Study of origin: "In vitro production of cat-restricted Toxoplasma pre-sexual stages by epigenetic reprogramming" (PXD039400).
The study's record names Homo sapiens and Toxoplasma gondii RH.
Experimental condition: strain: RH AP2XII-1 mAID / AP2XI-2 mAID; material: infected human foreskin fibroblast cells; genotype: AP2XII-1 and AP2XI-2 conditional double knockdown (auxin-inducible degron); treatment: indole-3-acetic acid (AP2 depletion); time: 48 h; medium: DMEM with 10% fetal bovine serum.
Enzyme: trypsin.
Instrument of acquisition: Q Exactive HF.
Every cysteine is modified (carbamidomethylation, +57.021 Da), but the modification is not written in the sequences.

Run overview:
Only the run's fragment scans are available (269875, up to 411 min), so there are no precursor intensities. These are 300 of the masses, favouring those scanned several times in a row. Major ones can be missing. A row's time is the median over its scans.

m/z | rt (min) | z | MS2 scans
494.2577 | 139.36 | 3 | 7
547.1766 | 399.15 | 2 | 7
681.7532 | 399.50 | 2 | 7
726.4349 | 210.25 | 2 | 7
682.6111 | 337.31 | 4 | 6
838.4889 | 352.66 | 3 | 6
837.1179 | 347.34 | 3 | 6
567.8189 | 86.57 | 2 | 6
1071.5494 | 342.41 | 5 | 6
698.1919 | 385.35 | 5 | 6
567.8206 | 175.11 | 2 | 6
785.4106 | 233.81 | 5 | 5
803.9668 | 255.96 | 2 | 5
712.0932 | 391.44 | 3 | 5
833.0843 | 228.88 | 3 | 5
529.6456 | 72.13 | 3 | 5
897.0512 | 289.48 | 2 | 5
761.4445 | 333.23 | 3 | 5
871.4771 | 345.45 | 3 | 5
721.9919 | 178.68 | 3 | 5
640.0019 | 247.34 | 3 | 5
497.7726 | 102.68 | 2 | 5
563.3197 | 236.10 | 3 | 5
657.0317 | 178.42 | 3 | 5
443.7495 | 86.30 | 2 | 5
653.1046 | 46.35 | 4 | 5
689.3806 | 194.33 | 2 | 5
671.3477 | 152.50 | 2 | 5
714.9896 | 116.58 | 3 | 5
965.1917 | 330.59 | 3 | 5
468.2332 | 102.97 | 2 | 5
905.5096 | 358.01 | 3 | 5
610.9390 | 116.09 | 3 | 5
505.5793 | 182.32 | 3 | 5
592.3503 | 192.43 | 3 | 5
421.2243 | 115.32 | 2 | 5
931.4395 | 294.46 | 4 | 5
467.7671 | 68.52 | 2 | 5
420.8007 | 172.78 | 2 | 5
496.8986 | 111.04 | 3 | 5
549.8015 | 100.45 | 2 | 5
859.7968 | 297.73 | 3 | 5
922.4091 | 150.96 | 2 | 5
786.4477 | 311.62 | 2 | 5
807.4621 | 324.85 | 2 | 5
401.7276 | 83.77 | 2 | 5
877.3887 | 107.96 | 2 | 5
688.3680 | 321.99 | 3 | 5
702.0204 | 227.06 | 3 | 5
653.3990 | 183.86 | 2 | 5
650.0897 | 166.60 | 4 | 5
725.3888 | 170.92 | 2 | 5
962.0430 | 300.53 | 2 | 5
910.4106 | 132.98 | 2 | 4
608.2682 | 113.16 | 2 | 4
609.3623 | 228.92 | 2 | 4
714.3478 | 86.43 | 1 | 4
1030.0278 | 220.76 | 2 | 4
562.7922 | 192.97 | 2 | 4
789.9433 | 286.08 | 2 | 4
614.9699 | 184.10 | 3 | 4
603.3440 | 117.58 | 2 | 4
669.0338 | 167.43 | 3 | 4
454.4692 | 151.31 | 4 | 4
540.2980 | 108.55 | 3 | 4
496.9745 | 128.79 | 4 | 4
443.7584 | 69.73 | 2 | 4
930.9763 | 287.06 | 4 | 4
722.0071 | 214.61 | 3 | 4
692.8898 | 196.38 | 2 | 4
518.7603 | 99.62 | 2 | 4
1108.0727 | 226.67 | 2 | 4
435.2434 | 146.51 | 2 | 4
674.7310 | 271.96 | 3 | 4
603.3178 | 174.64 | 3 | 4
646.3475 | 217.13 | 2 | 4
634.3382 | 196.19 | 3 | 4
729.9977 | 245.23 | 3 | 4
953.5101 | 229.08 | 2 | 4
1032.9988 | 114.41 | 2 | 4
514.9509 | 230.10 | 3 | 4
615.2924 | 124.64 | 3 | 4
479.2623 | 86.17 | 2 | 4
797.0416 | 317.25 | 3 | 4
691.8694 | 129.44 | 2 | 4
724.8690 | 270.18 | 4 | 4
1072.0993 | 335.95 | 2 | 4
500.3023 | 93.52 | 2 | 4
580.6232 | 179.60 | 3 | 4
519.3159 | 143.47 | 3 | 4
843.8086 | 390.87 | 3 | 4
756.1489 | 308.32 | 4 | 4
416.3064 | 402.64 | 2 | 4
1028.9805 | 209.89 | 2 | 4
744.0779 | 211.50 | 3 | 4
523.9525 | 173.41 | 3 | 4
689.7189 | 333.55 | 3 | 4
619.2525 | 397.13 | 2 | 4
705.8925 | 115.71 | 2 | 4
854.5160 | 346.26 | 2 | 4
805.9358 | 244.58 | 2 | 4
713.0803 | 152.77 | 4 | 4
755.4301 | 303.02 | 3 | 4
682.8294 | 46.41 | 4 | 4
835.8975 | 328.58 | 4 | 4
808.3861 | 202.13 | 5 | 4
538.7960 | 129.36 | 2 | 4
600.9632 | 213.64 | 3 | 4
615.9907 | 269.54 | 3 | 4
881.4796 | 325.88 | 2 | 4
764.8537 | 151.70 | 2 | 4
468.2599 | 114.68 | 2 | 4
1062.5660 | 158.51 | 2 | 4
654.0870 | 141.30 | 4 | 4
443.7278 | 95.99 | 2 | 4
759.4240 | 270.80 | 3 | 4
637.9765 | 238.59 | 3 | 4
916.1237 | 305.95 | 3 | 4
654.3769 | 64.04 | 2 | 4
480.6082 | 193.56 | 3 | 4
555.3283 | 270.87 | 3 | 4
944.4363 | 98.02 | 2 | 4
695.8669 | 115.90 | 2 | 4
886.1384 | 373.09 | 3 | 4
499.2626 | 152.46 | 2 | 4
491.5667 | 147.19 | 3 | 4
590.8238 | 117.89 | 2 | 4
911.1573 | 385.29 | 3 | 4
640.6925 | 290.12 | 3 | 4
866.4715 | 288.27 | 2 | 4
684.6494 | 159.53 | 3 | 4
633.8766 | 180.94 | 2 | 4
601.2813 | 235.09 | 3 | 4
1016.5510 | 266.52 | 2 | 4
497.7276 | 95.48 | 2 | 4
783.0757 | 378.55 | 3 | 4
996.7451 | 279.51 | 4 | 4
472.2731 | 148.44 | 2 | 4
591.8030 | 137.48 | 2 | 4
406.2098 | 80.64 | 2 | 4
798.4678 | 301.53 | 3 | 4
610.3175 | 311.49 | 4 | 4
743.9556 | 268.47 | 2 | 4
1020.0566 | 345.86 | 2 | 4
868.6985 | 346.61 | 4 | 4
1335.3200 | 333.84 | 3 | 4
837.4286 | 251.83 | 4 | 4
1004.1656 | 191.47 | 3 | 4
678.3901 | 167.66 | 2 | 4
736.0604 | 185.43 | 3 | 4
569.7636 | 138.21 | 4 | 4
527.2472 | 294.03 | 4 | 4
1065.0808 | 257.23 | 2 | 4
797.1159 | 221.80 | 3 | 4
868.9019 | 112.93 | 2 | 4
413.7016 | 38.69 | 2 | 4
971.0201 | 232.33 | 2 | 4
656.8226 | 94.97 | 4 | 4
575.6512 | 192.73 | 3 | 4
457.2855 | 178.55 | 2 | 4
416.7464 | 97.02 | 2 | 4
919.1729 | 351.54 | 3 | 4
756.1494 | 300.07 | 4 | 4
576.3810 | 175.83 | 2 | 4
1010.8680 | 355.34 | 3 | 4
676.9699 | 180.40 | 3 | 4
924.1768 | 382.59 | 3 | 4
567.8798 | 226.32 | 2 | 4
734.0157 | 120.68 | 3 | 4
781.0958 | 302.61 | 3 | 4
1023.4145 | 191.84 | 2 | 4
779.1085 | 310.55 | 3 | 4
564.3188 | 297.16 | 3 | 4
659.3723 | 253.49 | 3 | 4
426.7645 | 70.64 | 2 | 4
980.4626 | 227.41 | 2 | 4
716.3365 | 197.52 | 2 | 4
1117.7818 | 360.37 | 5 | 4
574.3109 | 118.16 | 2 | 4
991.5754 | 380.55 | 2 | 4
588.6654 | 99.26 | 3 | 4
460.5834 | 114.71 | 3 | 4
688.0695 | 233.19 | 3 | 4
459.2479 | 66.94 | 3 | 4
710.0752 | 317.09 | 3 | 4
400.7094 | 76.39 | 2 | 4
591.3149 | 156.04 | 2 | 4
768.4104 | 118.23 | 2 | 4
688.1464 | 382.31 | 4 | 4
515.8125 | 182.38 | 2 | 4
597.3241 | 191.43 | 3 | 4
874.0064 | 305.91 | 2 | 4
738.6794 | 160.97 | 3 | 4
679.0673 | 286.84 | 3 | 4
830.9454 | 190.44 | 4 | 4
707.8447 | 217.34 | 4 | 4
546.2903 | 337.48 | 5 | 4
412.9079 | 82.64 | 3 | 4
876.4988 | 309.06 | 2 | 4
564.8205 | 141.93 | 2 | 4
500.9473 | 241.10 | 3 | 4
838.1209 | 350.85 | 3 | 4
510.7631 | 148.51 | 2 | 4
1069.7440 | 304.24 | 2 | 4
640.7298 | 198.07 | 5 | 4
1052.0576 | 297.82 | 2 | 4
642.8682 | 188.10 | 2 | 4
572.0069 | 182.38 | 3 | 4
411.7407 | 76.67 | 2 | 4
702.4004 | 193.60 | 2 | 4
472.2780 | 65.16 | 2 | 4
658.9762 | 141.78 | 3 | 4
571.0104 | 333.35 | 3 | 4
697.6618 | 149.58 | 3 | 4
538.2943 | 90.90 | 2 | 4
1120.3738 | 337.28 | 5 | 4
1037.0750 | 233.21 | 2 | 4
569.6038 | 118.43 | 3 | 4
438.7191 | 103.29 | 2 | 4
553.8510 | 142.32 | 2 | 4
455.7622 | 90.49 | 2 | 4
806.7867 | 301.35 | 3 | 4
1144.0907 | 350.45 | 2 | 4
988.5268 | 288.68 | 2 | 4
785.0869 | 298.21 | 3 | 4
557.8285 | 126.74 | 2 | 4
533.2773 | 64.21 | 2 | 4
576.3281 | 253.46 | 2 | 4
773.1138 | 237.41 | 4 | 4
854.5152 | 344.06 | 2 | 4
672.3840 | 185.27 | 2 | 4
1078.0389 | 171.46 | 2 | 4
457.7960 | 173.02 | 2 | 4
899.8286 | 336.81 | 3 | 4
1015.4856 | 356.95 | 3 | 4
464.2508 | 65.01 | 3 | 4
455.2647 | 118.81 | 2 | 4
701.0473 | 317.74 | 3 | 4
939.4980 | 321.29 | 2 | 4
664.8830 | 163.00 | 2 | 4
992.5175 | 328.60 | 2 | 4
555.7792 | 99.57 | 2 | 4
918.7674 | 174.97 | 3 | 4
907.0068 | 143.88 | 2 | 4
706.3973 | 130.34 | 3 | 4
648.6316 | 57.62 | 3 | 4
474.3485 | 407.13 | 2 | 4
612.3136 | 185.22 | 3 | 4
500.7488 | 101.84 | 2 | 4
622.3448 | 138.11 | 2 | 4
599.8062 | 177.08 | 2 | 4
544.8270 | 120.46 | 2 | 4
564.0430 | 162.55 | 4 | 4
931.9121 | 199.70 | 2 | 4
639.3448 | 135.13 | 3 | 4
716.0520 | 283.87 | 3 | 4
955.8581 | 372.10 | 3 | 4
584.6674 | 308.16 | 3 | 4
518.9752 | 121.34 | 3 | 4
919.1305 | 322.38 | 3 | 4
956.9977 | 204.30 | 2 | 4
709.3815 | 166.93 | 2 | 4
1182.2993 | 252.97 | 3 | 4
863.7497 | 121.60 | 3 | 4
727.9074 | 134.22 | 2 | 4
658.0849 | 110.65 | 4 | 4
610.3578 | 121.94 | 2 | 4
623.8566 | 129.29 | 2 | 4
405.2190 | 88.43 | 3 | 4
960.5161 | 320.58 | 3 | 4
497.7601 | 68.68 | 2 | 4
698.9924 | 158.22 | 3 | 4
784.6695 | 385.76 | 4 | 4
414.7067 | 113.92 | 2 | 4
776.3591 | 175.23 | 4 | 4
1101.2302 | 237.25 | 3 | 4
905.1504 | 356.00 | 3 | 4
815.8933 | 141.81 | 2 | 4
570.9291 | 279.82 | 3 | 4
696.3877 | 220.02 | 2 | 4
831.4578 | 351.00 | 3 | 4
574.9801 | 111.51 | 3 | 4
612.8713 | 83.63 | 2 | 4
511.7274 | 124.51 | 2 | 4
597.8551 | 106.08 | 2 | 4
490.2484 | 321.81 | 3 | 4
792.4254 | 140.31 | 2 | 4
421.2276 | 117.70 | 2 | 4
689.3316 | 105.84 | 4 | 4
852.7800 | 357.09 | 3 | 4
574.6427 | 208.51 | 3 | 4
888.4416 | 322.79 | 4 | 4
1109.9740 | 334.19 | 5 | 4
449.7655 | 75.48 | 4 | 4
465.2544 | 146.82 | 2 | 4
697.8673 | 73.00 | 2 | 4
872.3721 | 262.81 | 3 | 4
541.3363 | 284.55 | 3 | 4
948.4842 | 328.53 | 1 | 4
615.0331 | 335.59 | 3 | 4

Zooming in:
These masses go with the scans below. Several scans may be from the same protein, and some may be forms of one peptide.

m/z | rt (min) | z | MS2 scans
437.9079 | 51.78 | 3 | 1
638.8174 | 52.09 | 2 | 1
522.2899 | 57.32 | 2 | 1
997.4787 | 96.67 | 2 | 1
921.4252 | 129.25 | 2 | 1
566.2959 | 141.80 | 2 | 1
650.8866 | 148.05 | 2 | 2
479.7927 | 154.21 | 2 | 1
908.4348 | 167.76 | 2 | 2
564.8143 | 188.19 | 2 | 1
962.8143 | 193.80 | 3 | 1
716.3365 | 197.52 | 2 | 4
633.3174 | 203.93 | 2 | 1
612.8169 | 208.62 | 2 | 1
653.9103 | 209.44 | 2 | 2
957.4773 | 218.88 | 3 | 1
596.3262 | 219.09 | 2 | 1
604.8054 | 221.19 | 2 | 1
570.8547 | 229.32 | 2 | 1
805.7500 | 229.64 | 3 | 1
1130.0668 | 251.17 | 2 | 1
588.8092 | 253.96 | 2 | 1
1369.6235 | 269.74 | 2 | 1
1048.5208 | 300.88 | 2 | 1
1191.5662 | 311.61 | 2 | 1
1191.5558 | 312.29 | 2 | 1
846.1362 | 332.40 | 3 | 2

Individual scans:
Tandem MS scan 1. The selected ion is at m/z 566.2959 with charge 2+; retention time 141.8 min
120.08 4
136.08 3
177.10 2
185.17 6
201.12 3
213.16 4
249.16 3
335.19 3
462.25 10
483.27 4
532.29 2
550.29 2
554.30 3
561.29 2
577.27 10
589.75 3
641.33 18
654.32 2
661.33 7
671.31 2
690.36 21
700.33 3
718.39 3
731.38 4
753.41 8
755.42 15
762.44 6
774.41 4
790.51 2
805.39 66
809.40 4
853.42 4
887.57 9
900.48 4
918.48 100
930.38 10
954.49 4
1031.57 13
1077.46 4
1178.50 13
Peptide candidates:
1) GGVIDLDWTR, highly likely, 95%
Assigned peaks: 185.17 int VI-CO, 213.16 int VI, 462.25 y3, 577.27 y4, 690.36 y5, 805.39 y6, 918.48 y7
Likely also present: GFAFVTFDDHDSVDK, 3+, precursor 567.26. Ions: 700.33 y6, 930.38 y8, 1077.46 y9, 1178.50 y10

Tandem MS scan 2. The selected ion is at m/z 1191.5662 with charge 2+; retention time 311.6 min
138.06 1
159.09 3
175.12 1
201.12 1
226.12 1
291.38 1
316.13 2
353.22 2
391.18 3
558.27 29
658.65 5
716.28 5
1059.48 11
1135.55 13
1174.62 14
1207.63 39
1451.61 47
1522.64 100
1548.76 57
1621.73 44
Peptide candidates:
1) GLVTFGWVANTAEEFSDGYYR, highly likely, 90%
Assigned peaks: 159.09 imm W, 175.12 y1, 201.12 int VT, 353.22 b4-H2O, 391.18 int FGW, 558.27 y4, 1451.61 y12, 1522.64 y13, 1621.73 y14

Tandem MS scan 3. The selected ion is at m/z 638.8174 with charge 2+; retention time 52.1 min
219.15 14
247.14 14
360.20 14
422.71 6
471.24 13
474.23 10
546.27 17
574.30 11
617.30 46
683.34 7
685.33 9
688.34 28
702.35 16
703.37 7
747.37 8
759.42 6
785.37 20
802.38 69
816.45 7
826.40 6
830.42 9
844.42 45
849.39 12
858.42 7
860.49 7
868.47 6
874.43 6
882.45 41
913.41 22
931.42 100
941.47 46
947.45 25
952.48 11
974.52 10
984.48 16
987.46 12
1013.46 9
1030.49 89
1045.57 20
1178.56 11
Peptide candidates:
1) VFVENAAADANR, almost certain, 99%
Assigned peaks: 219.15 a2, 247.14 b2, 360.20 y3, 546.27 y5, 617.30 y6, 688.34 y7, 802.38 y8, 913.41 y9-H2O, 931.42 y9, 1013.46 y10-NH3, 1030.49 y10

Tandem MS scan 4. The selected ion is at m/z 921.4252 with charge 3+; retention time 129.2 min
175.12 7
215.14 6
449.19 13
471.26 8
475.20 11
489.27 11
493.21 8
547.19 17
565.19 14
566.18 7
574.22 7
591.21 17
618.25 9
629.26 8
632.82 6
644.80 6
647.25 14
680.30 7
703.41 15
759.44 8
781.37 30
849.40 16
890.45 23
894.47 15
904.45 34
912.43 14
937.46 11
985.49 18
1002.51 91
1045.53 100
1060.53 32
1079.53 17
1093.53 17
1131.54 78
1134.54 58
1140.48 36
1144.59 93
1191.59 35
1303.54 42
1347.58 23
Peptide candidates: unidentified

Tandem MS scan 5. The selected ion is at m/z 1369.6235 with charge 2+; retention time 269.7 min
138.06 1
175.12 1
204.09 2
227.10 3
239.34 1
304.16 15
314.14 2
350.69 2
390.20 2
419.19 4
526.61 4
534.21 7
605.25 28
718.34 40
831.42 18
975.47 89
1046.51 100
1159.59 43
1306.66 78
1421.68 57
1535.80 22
Peptide candidates:
1) NSEGGGPESASNDLDFLAGSILADDER selected as M+2, highly likely, 85%
2) something else, less likely, 15%
Assigned peaks: 175.12 y1, 227.10 int PE, 304.16 y2, 314.14 int PES, 419.19 y3, 534.21 y4, 605.25 y5, 718.34 y6, 831.42 y7, 975.47 y9, 1046.51 y10, 1159.59 y11, 1306.66 y12, 1421.68 y13

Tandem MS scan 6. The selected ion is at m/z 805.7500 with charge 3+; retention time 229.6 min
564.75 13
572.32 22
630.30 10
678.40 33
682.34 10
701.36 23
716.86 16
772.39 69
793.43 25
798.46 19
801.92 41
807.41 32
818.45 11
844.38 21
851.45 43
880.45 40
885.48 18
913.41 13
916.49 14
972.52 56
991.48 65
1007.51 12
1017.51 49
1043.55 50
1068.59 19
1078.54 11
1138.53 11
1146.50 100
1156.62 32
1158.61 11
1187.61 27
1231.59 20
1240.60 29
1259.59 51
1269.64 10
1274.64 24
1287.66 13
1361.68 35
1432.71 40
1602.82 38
Peptide candidates:
1) REGSEDVASASGLLASLAEGAATPR, highly likely, 90%
Assigned peaks: 564.75 b12-H2O++, 572.32 y6, 630.30 b13++, 701.36 y7, 772.39 y8, 844.38 b8, 885.48 y9, 913.41 b9-H2O, 972.52 y10, 1043.55 y11, 1146.50 b12, 1156.62 y12, 1231.59 a13, 1259.59 b13

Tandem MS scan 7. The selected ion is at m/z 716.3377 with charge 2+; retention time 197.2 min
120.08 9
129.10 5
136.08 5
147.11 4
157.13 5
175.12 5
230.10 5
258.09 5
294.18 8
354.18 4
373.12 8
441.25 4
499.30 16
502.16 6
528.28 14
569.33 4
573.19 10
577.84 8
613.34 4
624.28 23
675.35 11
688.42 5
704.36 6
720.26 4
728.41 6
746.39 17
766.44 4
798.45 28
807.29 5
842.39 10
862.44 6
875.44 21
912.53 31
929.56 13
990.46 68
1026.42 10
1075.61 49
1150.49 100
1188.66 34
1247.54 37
Peptide candidates:
1) AIPCDEAFSFFK, almost certain, 99%
Assigned peaks: 120.08 imm F, 129.10 y1-H2O, 147.11 y1, 157.13 a2, 230.10 int PC-CO, 258.09 int PC, 294.18 y2, 373.12 int PCD, 441.25 y3, 502.16 int PCDE, 528.28 y4, 624.28 y10++, 675.35 y5, 746.39 y6, 875.44 y7, 990.46 y8, 1150.49 y9, 1247.54 y10

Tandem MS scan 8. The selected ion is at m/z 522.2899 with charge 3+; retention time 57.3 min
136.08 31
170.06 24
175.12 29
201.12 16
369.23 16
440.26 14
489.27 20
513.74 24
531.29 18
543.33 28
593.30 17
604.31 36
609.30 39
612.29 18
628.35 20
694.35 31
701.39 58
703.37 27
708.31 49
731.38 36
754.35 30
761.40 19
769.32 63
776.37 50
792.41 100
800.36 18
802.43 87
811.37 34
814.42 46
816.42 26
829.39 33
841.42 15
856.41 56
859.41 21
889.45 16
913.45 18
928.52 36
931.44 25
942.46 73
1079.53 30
Peptide candidates: none found

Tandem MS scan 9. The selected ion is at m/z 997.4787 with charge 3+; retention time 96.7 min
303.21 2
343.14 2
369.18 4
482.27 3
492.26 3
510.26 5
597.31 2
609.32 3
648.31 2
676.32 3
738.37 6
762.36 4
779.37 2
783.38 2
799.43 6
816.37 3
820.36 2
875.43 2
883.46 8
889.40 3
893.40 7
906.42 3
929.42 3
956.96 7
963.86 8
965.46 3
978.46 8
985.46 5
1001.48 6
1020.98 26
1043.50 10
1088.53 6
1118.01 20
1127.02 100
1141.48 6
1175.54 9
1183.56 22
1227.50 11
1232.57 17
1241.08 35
Peptide candidates:
1) GAAGPGVDLPDALAGSSHNAGSSPVEEEDRK, highly likely, 90%
Assigned peaks: 303.21 y2, 369.18 int PGVD, 482.27 a7, 492.26 b7-H2O, 510.26 b7, 676.32 y5, 738.37 b9, 893.40 y17++, 978.46 y30+++, 985.46 y19++, 1001.48 y8, 1020.98 y20++, 1088.53 y9, 1118.01 y22-H2O++, 1127.02 y22++, 1175.54 y10, 1183.56 y23++, 1232.57 y11, 1241.08 y24++

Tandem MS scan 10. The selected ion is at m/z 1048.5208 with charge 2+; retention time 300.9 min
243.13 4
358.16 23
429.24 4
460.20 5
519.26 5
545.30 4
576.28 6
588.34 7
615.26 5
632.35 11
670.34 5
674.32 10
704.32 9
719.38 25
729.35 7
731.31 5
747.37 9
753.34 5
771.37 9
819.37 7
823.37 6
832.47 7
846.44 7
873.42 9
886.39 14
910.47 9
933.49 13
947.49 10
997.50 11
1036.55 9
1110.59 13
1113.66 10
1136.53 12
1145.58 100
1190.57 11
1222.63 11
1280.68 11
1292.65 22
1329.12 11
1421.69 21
Peptide candidates:
1) LEDVFAEFPDTIMNVDIK, highly likely, 90%
Assigned peaks: 243.13 b2, 358.16 b3, 588.34 y5, 719.38 y6, 832.47 y7, 1145.58 y10, 1292.65 y11, 1421.69 y12

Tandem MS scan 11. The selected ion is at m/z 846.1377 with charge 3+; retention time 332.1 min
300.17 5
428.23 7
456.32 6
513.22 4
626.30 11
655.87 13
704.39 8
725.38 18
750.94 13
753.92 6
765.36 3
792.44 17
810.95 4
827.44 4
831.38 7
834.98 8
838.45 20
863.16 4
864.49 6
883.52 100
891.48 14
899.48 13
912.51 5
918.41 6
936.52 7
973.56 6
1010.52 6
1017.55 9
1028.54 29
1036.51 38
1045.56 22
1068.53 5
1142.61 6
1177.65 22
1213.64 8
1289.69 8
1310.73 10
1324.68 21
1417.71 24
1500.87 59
Peptide candidates:
1) LWQLDDPPAPLIELAAHAEPVIK, highly likely, 90%
Assigned peaks: 300.17 b2, 428.23 b3, 456.32 y4, 750.94 y14++, 834.98 y16++, 864.49 y8, 883.52 y17++, 1036.51 b9, 1177.65 y11, 1500.87 y14

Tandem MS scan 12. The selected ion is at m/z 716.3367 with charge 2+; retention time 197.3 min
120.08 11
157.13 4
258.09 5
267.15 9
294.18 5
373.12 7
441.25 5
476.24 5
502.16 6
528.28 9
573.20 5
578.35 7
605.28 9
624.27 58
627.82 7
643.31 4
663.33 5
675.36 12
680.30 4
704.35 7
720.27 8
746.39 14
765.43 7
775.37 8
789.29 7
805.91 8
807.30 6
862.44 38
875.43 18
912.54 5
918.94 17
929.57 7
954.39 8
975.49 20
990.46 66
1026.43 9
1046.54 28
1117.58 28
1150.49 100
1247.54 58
Same precursor as scan 7 and at about the same time. Shared peaks include that scan's y4, y5, y6, y7, y8, y9, y10 and y10++.
Peptide candidates:
1) AIPCDEAFSFFK, almost certain, 99%
Assigned peaks: 120.08 imm F, 157.13 a2, 258.09 int PC, 294.18 y2, 373.12 int PCD, 441.25 y3, 502.16 int PCDE, 528.28 y4, 573.20 int PCDEA, 624.27 y10++, 675.36 y5, 720.27 int PCDEAF, 746.39 y6, 875.43 y7, 990.46 y8, 1150.49 y9, 1247.54 y10

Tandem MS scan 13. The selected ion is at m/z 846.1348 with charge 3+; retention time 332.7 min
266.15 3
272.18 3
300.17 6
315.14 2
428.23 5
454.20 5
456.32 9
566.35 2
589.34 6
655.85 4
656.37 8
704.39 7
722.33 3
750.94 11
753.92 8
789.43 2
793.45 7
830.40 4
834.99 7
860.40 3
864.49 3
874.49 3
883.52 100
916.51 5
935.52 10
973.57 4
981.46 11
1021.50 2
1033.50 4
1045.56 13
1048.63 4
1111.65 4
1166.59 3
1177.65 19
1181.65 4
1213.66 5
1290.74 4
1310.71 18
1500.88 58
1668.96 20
The same precursor as scan 11. Recurring here: scan 11's b3, y4, y8, y11, y14, y14++, y16++ and y17++.
Peptide candidates:
1) LWQLDDPPAPLIELAAHAEPVIK, almost certain, 99%
Assigned peaks: 266.15 int PPA, 272.18 a2, 300.17 b2, 315.14 int WQ, 428.23 b3, 456.32 y4, 566.35 int PLIEL, 750.94 y14++, 793.45 y7, 834.99 y16++, 864.49 y8, 874.49 y17-H2O++, 883.52 y17++, 935.52 y9, 1048.63 y10, 1177.65 y11, 1290.74 y12, 1500.88 y14, 1668.96 y16

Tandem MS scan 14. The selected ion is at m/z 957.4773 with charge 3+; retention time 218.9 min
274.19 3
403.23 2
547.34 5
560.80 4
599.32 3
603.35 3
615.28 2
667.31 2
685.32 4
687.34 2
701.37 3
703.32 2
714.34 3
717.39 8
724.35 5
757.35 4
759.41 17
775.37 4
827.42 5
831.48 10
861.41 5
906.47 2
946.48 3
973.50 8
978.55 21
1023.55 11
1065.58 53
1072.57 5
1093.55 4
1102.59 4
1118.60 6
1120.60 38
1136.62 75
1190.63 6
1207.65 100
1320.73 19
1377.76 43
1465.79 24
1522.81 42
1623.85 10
Peptide candidates:
1) VTGQNMLISETNYADLPPVLDSDHLK, about even, 60%
2) something else, about even, 40%
Assigned peaks: 560.80 y10++, 599.32 y5, 701.37 y13-H2O++, 714.34 y6, 827.42 y7, 1023.55 y9, 1102.59 y10-H2O, 1120.60 y10

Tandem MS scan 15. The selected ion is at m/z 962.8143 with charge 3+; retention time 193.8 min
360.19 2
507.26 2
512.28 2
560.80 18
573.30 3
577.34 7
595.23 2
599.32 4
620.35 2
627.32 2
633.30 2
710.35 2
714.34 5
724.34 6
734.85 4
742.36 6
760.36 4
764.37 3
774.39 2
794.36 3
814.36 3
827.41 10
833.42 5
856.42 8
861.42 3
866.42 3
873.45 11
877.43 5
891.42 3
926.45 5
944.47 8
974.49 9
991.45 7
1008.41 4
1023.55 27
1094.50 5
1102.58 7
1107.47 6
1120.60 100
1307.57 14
Peptide candidates:
1) VTGQNM[+15.9949]LISETNYADLPPVLDSDHLK, highly likely, 90%
Assigned peaks: 512.28 y4, 560.80 y10++, 599.32 y5, 714.34 y6, 742.36 b7-H2O, 760.36 b7, 827.41 y7, 856.42 b8-NH3, 873.45 b8, 1023.55 y9, 1102.58 y10-H2O, 1120.60 y10

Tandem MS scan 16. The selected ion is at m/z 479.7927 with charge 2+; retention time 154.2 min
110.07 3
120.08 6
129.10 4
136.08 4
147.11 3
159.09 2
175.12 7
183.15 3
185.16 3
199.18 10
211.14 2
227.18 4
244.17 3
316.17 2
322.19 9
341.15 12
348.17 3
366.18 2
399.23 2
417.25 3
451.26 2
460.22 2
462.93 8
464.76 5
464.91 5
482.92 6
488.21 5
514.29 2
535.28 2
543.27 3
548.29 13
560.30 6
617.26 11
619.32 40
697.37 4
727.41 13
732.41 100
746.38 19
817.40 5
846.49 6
Peptide candidates:
1) LIIAMLER, almost certain, 99%
Assigned peaks: 175.12 y1, 199.18 a2, 227.18 b2, 316.17 int IAM, 417.25 y3, 548.29 y4, 619.32 y5, 732.41 y6

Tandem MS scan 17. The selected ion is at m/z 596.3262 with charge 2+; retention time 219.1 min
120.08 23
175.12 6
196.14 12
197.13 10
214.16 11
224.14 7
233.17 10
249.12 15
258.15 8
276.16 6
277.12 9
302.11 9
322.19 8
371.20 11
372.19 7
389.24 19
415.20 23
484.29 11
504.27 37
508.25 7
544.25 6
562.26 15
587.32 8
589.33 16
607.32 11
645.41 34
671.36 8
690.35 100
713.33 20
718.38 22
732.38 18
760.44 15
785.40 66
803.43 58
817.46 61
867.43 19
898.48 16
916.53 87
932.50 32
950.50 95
Peptide candidates:
1) QLFLWDLEK, almost certain, 99%
Assigned peaks: 120.08 imm F, 214.16 a2, 224.14 b2-H2O, 258.15 y2-H2O, 276.16 y2, 302.11 int WD, 371.20 b3-H2O, 372.19 b3-NH3, 389.24 y3, 415.20 int LWD, 484.29 b4-H2O, 504.27 y4, 544.25 int WDLE, 562.26 int FLWD, 587.32 prec-H2O++, 671.36 b5-NH3, 690.35 y5, 785.40 b6-H2O, 803.43 y6, 898.48 b7-H2O, 950.50 y7
Likely also present: FEVGDIMLIR, 2+, precursor 596.83. Ions: 175.12 y1, 277.12 b2, 645.41 y5, 760.44 y6, 817.46 y7, 916.53 y8

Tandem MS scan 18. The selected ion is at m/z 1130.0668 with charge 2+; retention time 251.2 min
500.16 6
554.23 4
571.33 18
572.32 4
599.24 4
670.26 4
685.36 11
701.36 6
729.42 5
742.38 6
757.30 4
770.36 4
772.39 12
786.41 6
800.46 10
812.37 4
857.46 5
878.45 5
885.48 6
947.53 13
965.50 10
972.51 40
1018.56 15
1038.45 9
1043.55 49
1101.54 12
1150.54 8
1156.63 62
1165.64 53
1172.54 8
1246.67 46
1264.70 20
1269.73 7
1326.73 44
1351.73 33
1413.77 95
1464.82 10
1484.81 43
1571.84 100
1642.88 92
Against scan 6, this peptide measures about 156.11 Da lighter. Shared peaks include that scan's y6, y7, y8, y9, y10, y11 and y12.
Peptide candidates:
1) EGSEDVASASGLLASLAEGAATPR, almost certain, 99%
Assigned peaks: 500.16 b5-H2O, 572.32 y6, 599.24 b6-H2O, 670.26 b7-H2O, 701.36 y7, 757.30 b8-H2O, 772.39 y8, 885.48 y9, 972.51 y10, 1043.55 y11, 1156.63 y12, 1269.73 y13, 1326.73 y14, 1413.77 y15, 1484.81 y16, 1571.84 y17, 1642.88 y18

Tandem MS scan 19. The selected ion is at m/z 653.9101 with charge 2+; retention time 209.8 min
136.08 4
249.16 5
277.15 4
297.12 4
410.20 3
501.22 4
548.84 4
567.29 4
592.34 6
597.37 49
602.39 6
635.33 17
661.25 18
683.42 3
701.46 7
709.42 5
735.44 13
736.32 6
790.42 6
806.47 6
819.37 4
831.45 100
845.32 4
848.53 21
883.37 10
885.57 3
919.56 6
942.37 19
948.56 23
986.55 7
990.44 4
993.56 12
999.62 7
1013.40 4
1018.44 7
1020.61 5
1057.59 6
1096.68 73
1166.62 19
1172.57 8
Peptide candidates:
1) LPPNALVTLLQK, almost certain, 99%
Assigned peaks: 548.84 y10++, 592.34 int PPNALV, 597.37 y11++, 602.39 y5, 701.46 y6, 806.47 b8, 885.57 y8, 919.56 b9, 999.62 y9, 1096.68 y10

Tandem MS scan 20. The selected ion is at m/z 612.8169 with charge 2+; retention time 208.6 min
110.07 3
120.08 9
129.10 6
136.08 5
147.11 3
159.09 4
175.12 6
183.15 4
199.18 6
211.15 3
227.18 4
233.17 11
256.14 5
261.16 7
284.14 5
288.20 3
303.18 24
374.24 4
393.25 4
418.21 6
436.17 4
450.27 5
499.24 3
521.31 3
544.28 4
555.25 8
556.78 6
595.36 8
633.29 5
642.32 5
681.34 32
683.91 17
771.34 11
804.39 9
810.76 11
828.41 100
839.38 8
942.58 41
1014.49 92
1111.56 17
Peptide candidates:
1) LPWFCAGFVK, almost certain, 99%
Assigned peaks: 120.08 imm F, 129.10 y1-H2O, 147.11 y1, 159.09 imm W, 183.15 a2, 211.15 b2, 256.14 int PW-CO, 261.16 y5++, 284.14 int PW, 393.25 y3, 436.17 int FCAG, 450.27 y4, 499.24 y8-NH3++, 521.31 y5, 544.28 b4, 681.34 y6, 828.41 y7, 1014.49 y8, 1111.56 y9

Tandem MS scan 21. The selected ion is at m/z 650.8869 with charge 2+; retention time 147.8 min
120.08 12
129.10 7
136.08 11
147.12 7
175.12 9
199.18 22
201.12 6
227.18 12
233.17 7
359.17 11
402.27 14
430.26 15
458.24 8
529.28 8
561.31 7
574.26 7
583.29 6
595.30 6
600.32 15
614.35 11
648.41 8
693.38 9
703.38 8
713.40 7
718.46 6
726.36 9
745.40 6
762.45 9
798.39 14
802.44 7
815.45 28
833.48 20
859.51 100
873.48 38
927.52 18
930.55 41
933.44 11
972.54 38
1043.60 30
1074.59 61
Peptide candidates:
1) LITNPNFVAALK, highly likely, 90%
Assigned peaks: 120.08 imm F, 129.10 y1-H2O, 199.18 a2, 227.18 b2, 359.17 int PNF, 402.27 y4, 430.26 y8++, 458.24 int PNFV, 529.28 y10-NH3++, 600.32 int PNFVAA, 648.41 y6, 762.45 y7, 859.51 y8, 1074.59 y10

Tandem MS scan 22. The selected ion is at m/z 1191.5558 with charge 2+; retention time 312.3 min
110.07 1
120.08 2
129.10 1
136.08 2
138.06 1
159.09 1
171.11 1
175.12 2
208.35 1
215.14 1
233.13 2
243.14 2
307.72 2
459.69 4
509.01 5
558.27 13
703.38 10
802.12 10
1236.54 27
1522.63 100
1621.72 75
Same precursor as scan 2. Shared peaks include that scan's y1, y4, y13 and y14.
Peptide candidates:
1) GLVTFGWVANTAEEFSDGYYR, highly likely, 90%
Assigned peaks: 120.08 imm F, 136.08 imm Y, 159.09 imm W, 171.11 b2, 175.12 y1, 558.27 y4, 1522.63 y13, 1621.72 y14

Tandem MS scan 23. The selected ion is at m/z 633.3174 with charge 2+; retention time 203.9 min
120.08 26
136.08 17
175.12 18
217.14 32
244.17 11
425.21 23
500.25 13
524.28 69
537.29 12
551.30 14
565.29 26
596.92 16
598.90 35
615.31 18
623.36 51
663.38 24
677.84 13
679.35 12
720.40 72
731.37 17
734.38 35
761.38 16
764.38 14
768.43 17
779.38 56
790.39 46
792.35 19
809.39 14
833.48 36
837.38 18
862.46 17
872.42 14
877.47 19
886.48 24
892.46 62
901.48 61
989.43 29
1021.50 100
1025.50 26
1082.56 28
Peptide candidates:
1) MIELDVWMTK, highly likely, 90%
Assigned peaks: 217.14 a2, 565.29 y4, 779.38 y6, 892.46 y7, 1021.50 y8

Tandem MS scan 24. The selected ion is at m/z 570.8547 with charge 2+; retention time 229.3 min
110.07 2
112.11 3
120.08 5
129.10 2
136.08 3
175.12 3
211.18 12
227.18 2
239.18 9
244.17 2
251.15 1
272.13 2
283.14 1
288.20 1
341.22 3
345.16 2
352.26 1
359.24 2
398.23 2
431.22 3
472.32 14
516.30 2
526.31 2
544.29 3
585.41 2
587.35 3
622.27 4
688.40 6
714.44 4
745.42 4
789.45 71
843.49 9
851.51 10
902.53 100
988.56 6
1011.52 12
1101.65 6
Peptide candidates:
1) LEALLELALR, more likely than not, 75%
2) something else, less likely, 25%
Assigned peaks: 175.12 y1, 288.20 y2, 359.24 y3, 472.32 y4, 714.44 y6

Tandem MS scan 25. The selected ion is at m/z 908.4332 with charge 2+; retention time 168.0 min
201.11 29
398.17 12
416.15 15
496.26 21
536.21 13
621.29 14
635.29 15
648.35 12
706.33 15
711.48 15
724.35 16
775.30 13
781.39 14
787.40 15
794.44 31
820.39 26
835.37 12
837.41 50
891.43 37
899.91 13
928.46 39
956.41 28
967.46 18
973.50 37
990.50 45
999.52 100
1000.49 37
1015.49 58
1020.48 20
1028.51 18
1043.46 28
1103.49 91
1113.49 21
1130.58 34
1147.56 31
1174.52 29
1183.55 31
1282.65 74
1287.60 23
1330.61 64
Peptide candidates:
1) AENTILAFSYAVNDCK, highly likely, 90%
Assigned peaks: 398.17 b4-H2O, 536.21 y4, 635.29 y5, 706.33 y6, 899.91 prec-NH3++, 956.41 y8, 1103.49 y9, 1174.52 y10, 1287.60 y11

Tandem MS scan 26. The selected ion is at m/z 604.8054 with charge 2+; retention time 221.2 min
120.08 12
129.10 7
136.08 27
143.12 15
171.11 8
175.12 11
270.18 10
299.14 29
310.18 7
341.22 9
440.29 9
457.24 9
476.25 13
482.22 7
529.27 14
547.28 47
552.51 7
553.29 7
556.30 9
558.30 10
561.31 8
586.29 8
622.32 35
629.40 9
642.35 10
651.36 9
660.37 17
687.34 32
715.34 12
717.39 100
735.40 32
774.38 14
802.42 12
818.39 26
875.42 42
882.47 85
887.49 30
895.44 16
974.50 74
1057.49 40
Peptide candidates:
1) YYFLSW[+31.9898]LGK, less likely, 35%
2) something else, more likely than not, 65%
Assigned peaks: 120.08 imm F, 129.10 y1-H2O, 136.08 imm Y, 299.14 a2, 622.32 y5, 717.39 y6-H2O, 735.40 y6, 882.47 y7

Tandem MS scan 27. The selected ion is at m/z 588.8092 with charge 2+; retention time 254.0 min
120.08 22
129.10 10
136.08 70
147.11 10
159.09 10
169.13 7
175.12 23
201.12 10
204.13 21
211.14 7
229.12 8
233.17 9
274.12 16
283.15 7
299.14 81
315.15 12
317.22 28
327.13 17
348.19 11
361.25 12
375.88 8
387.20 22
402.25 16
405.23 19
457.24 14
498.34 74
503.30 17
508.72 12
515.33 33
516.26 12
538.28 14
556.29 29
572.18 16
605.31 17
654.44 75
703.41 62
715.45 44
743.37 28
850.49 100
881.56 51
Peptide candidates:
1) YYFLSWLGK, almost certain, 99%
Assigned peaks: 120.08 imm F, 129.10 y1-H2O, 136.08 imm Y, 147.11 y1, 159.09 imm W, 201.12 int LS, 204.13 y2, 274.12 int SW, 299.14 a2, 317.22 y3, 327.13 b2, 348.19 int FLS, 387.20 int LSW, 503.30 y4, 703.41 y6, 850.49 y7

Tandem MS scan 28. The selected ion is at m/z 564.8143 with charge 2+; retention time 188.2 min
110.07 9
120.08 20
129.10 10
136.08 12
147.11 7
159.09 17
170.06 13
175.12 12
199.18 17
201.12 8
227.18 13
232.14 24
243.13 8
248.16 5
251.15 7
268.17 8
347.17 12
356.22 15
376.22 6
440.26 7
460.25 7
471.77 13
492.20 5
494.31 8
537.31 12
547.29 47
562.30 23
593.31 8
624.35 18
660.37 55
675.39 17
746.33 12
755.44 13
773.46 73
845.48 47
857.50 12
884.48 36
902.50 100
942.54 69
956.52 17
Peptide candidates:
1) WPGLLWQTK, almost certain, 99%
Assigned peaks: 129.10 y1-H2O, 147.11 y1, 159.09 imm W, 248.16 y2, 268.17 int PGL, 376.22 y3, 471.77 y8++, 562.30 y4, 675.39 y5, 845.48 y7, 942.54 y8

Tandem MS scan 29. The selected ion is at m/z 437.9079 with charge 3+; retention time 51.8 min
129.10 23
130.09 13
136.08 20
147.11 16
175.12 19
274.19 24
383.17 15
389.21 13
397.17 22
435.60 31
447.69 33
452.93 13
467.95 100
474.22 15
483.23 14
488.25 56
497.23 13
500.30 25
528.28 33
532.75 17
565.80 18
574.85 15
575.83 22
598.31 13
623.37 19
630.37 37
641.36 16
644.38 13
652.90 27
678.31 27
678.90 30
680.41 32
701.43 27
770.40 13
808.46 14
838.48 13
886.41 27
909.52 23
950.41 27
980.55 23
Peptide candidates:
1) YAPAAASPSHLVK, highly likely, 90%
Assigned peaks: 129.10 y1-H2O, 130.09 y1-NH3, 136.08 imm Y, 147.11 y1, 680.41 y6, 838.48 y8, 909.52 y9, 980.55 y10

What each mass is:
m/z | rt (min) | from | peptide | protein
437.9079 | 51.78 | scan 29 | YAPAAASPSHLVK | Transducin beta-like protein TBL1 (A0A7J6JWK6)
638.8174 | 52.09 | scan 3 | VFVENAAADANR | Transducin beta-like protein TBL1 (A0A7J6JWK6)
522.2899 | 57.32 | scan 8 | no label | -
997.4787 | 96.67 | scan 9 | GAAGPGVDLPDALAGSSHNAGSSPVEEEDRK | Transducin beta-like protein TBL1 (A0A7J6JWK6)
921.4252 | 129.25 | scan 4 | no label | -
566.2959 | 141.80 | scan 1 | GGVIDLDWTR | Transducin beta-like protein TBL1 (A0A7J6JWK6)
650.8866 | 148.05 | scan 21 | LITNPNFVAALK | Glycerophosphodiester phosphodiesterase family protein (B9PLI7)
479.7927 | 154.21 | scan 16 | LIIAMLER | DST
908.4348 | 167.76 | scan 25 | AENTILAFSYAVNDCK | Glycerophosphodiester phosphodiesterase family protein (B9PLI7)
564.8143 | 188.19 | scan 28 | WPGLLWQTK | Glycerophosphodiester phosphodiesterase family protein (B9PLI7)
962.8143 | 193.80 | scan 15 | VTGQNM[+15.9949]LISETNYADLPPVLDSDHLK | Glycerophosphodiester phosphodiesterase family protein (B9PLI7)
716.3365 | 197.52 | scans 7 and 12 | AIPCDEAFSFFK | Transducin beta-like protein TBL1 (A0A7J6JWK6)
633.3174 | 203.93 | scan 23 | MIELDVWMTK | Glycerophosphodiester phosphodiesterase family protein (B9PLI7)
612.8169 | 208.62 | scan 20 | LPWFCAGFVK | Glycerophosphodiester phosphodiesterase family protein (B9PLI7)
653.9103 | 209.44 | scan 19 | LPPNALVTLLQK | Transducin beta-like protein TBL1 (A0A7J6JWK6)
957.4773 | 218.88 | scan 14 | VTGQNMLISETNYADLPPVLDSDHLK (uncertain) | Glycerophosphodiester phosphodiesterase family protein (B9PLI7), if the peptide is right
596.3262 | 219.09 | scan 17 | QLFLWDLEK | Transducin beta-like protein TBL1 (A0A7J6JWK6)
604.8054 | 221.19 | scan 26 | YYFLSW[+31.9898]LGK (only a guess) | Glycerophosphodiester phosphodiesterase family protein (B9PLI7), if the peptide is right
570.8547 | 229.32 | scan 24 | LEALLELALR (uncertain) | TUBGCP2, if the peptide is right
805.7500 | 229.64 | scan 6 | REGSEDVASASGLLASLAEGAATPR | Transducin beta-like protein TBL1 (A0A7J6JWK6)
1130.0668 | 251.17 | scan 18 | EGSEDVASASGLLASLAEGAATPR | Transducin beta-like protein TBL1 (A0A7J6JWK6)
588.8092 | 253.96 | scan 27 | YYFLSWLGK | Glycerophosphodiester phosphodiesterase family protein (B9PLI7)
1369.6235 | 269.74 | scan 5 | NSEGGGPESASNDLDFLAGSILADDER selected as M+2 | Transducin beta-like protein TBL1 (A0A7J6JWK6)
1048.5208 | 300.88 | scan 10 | LEDVFAEFPDTIMNVDIK | Glycerophosphodiester phosphodiesterase family protein (B9PLI7)
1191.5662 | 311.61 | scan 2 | GLVTFGWVANTAEEFSDGYYR | Glycerophosphodiester phosphodiesterase family protein (B9PLI7)
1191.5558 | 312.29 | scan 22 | GLVTFGWVANTAEEFSDGYYR | Glycerophosphodiester phosphodiesterase family protein (B9PLI7)
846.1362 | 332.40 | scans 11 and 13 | LWQLDDPPAPLIELAAHAEPVIK | Transducin beta-like protein TBL1 (A0A7J6JWK6)

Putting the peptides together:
- Scans 1, 3, 5, 6, 7, 9, 11, 12, 13, 17, 18, 19 and 29: 11 peptides of Transducin beta-like protein TBL1 (TGRH88_048850, A0A7J6JWK6, Toxoplasma gondii). These scans cover residues 49-60, 78-89, 97-161, 204-234, 484-493, 535-546, 644-666 and 689-697 of its 794 residues.
- Scans 2, 10, 15, 20, 21, 22, 23, 25, 27 and 28: 9 peptides of Glycerophosphodiester phosphodiesterase family protein (BN1205_078070, B9PLI7, Toxoplasma gondii). These scans cover residues 40-48, 68-83, 86-95, 110-135, 160-177, 259-267, 276-285, 298-309 and 312-332 of its 367 residues. Scans 14 and 26 may belong here too.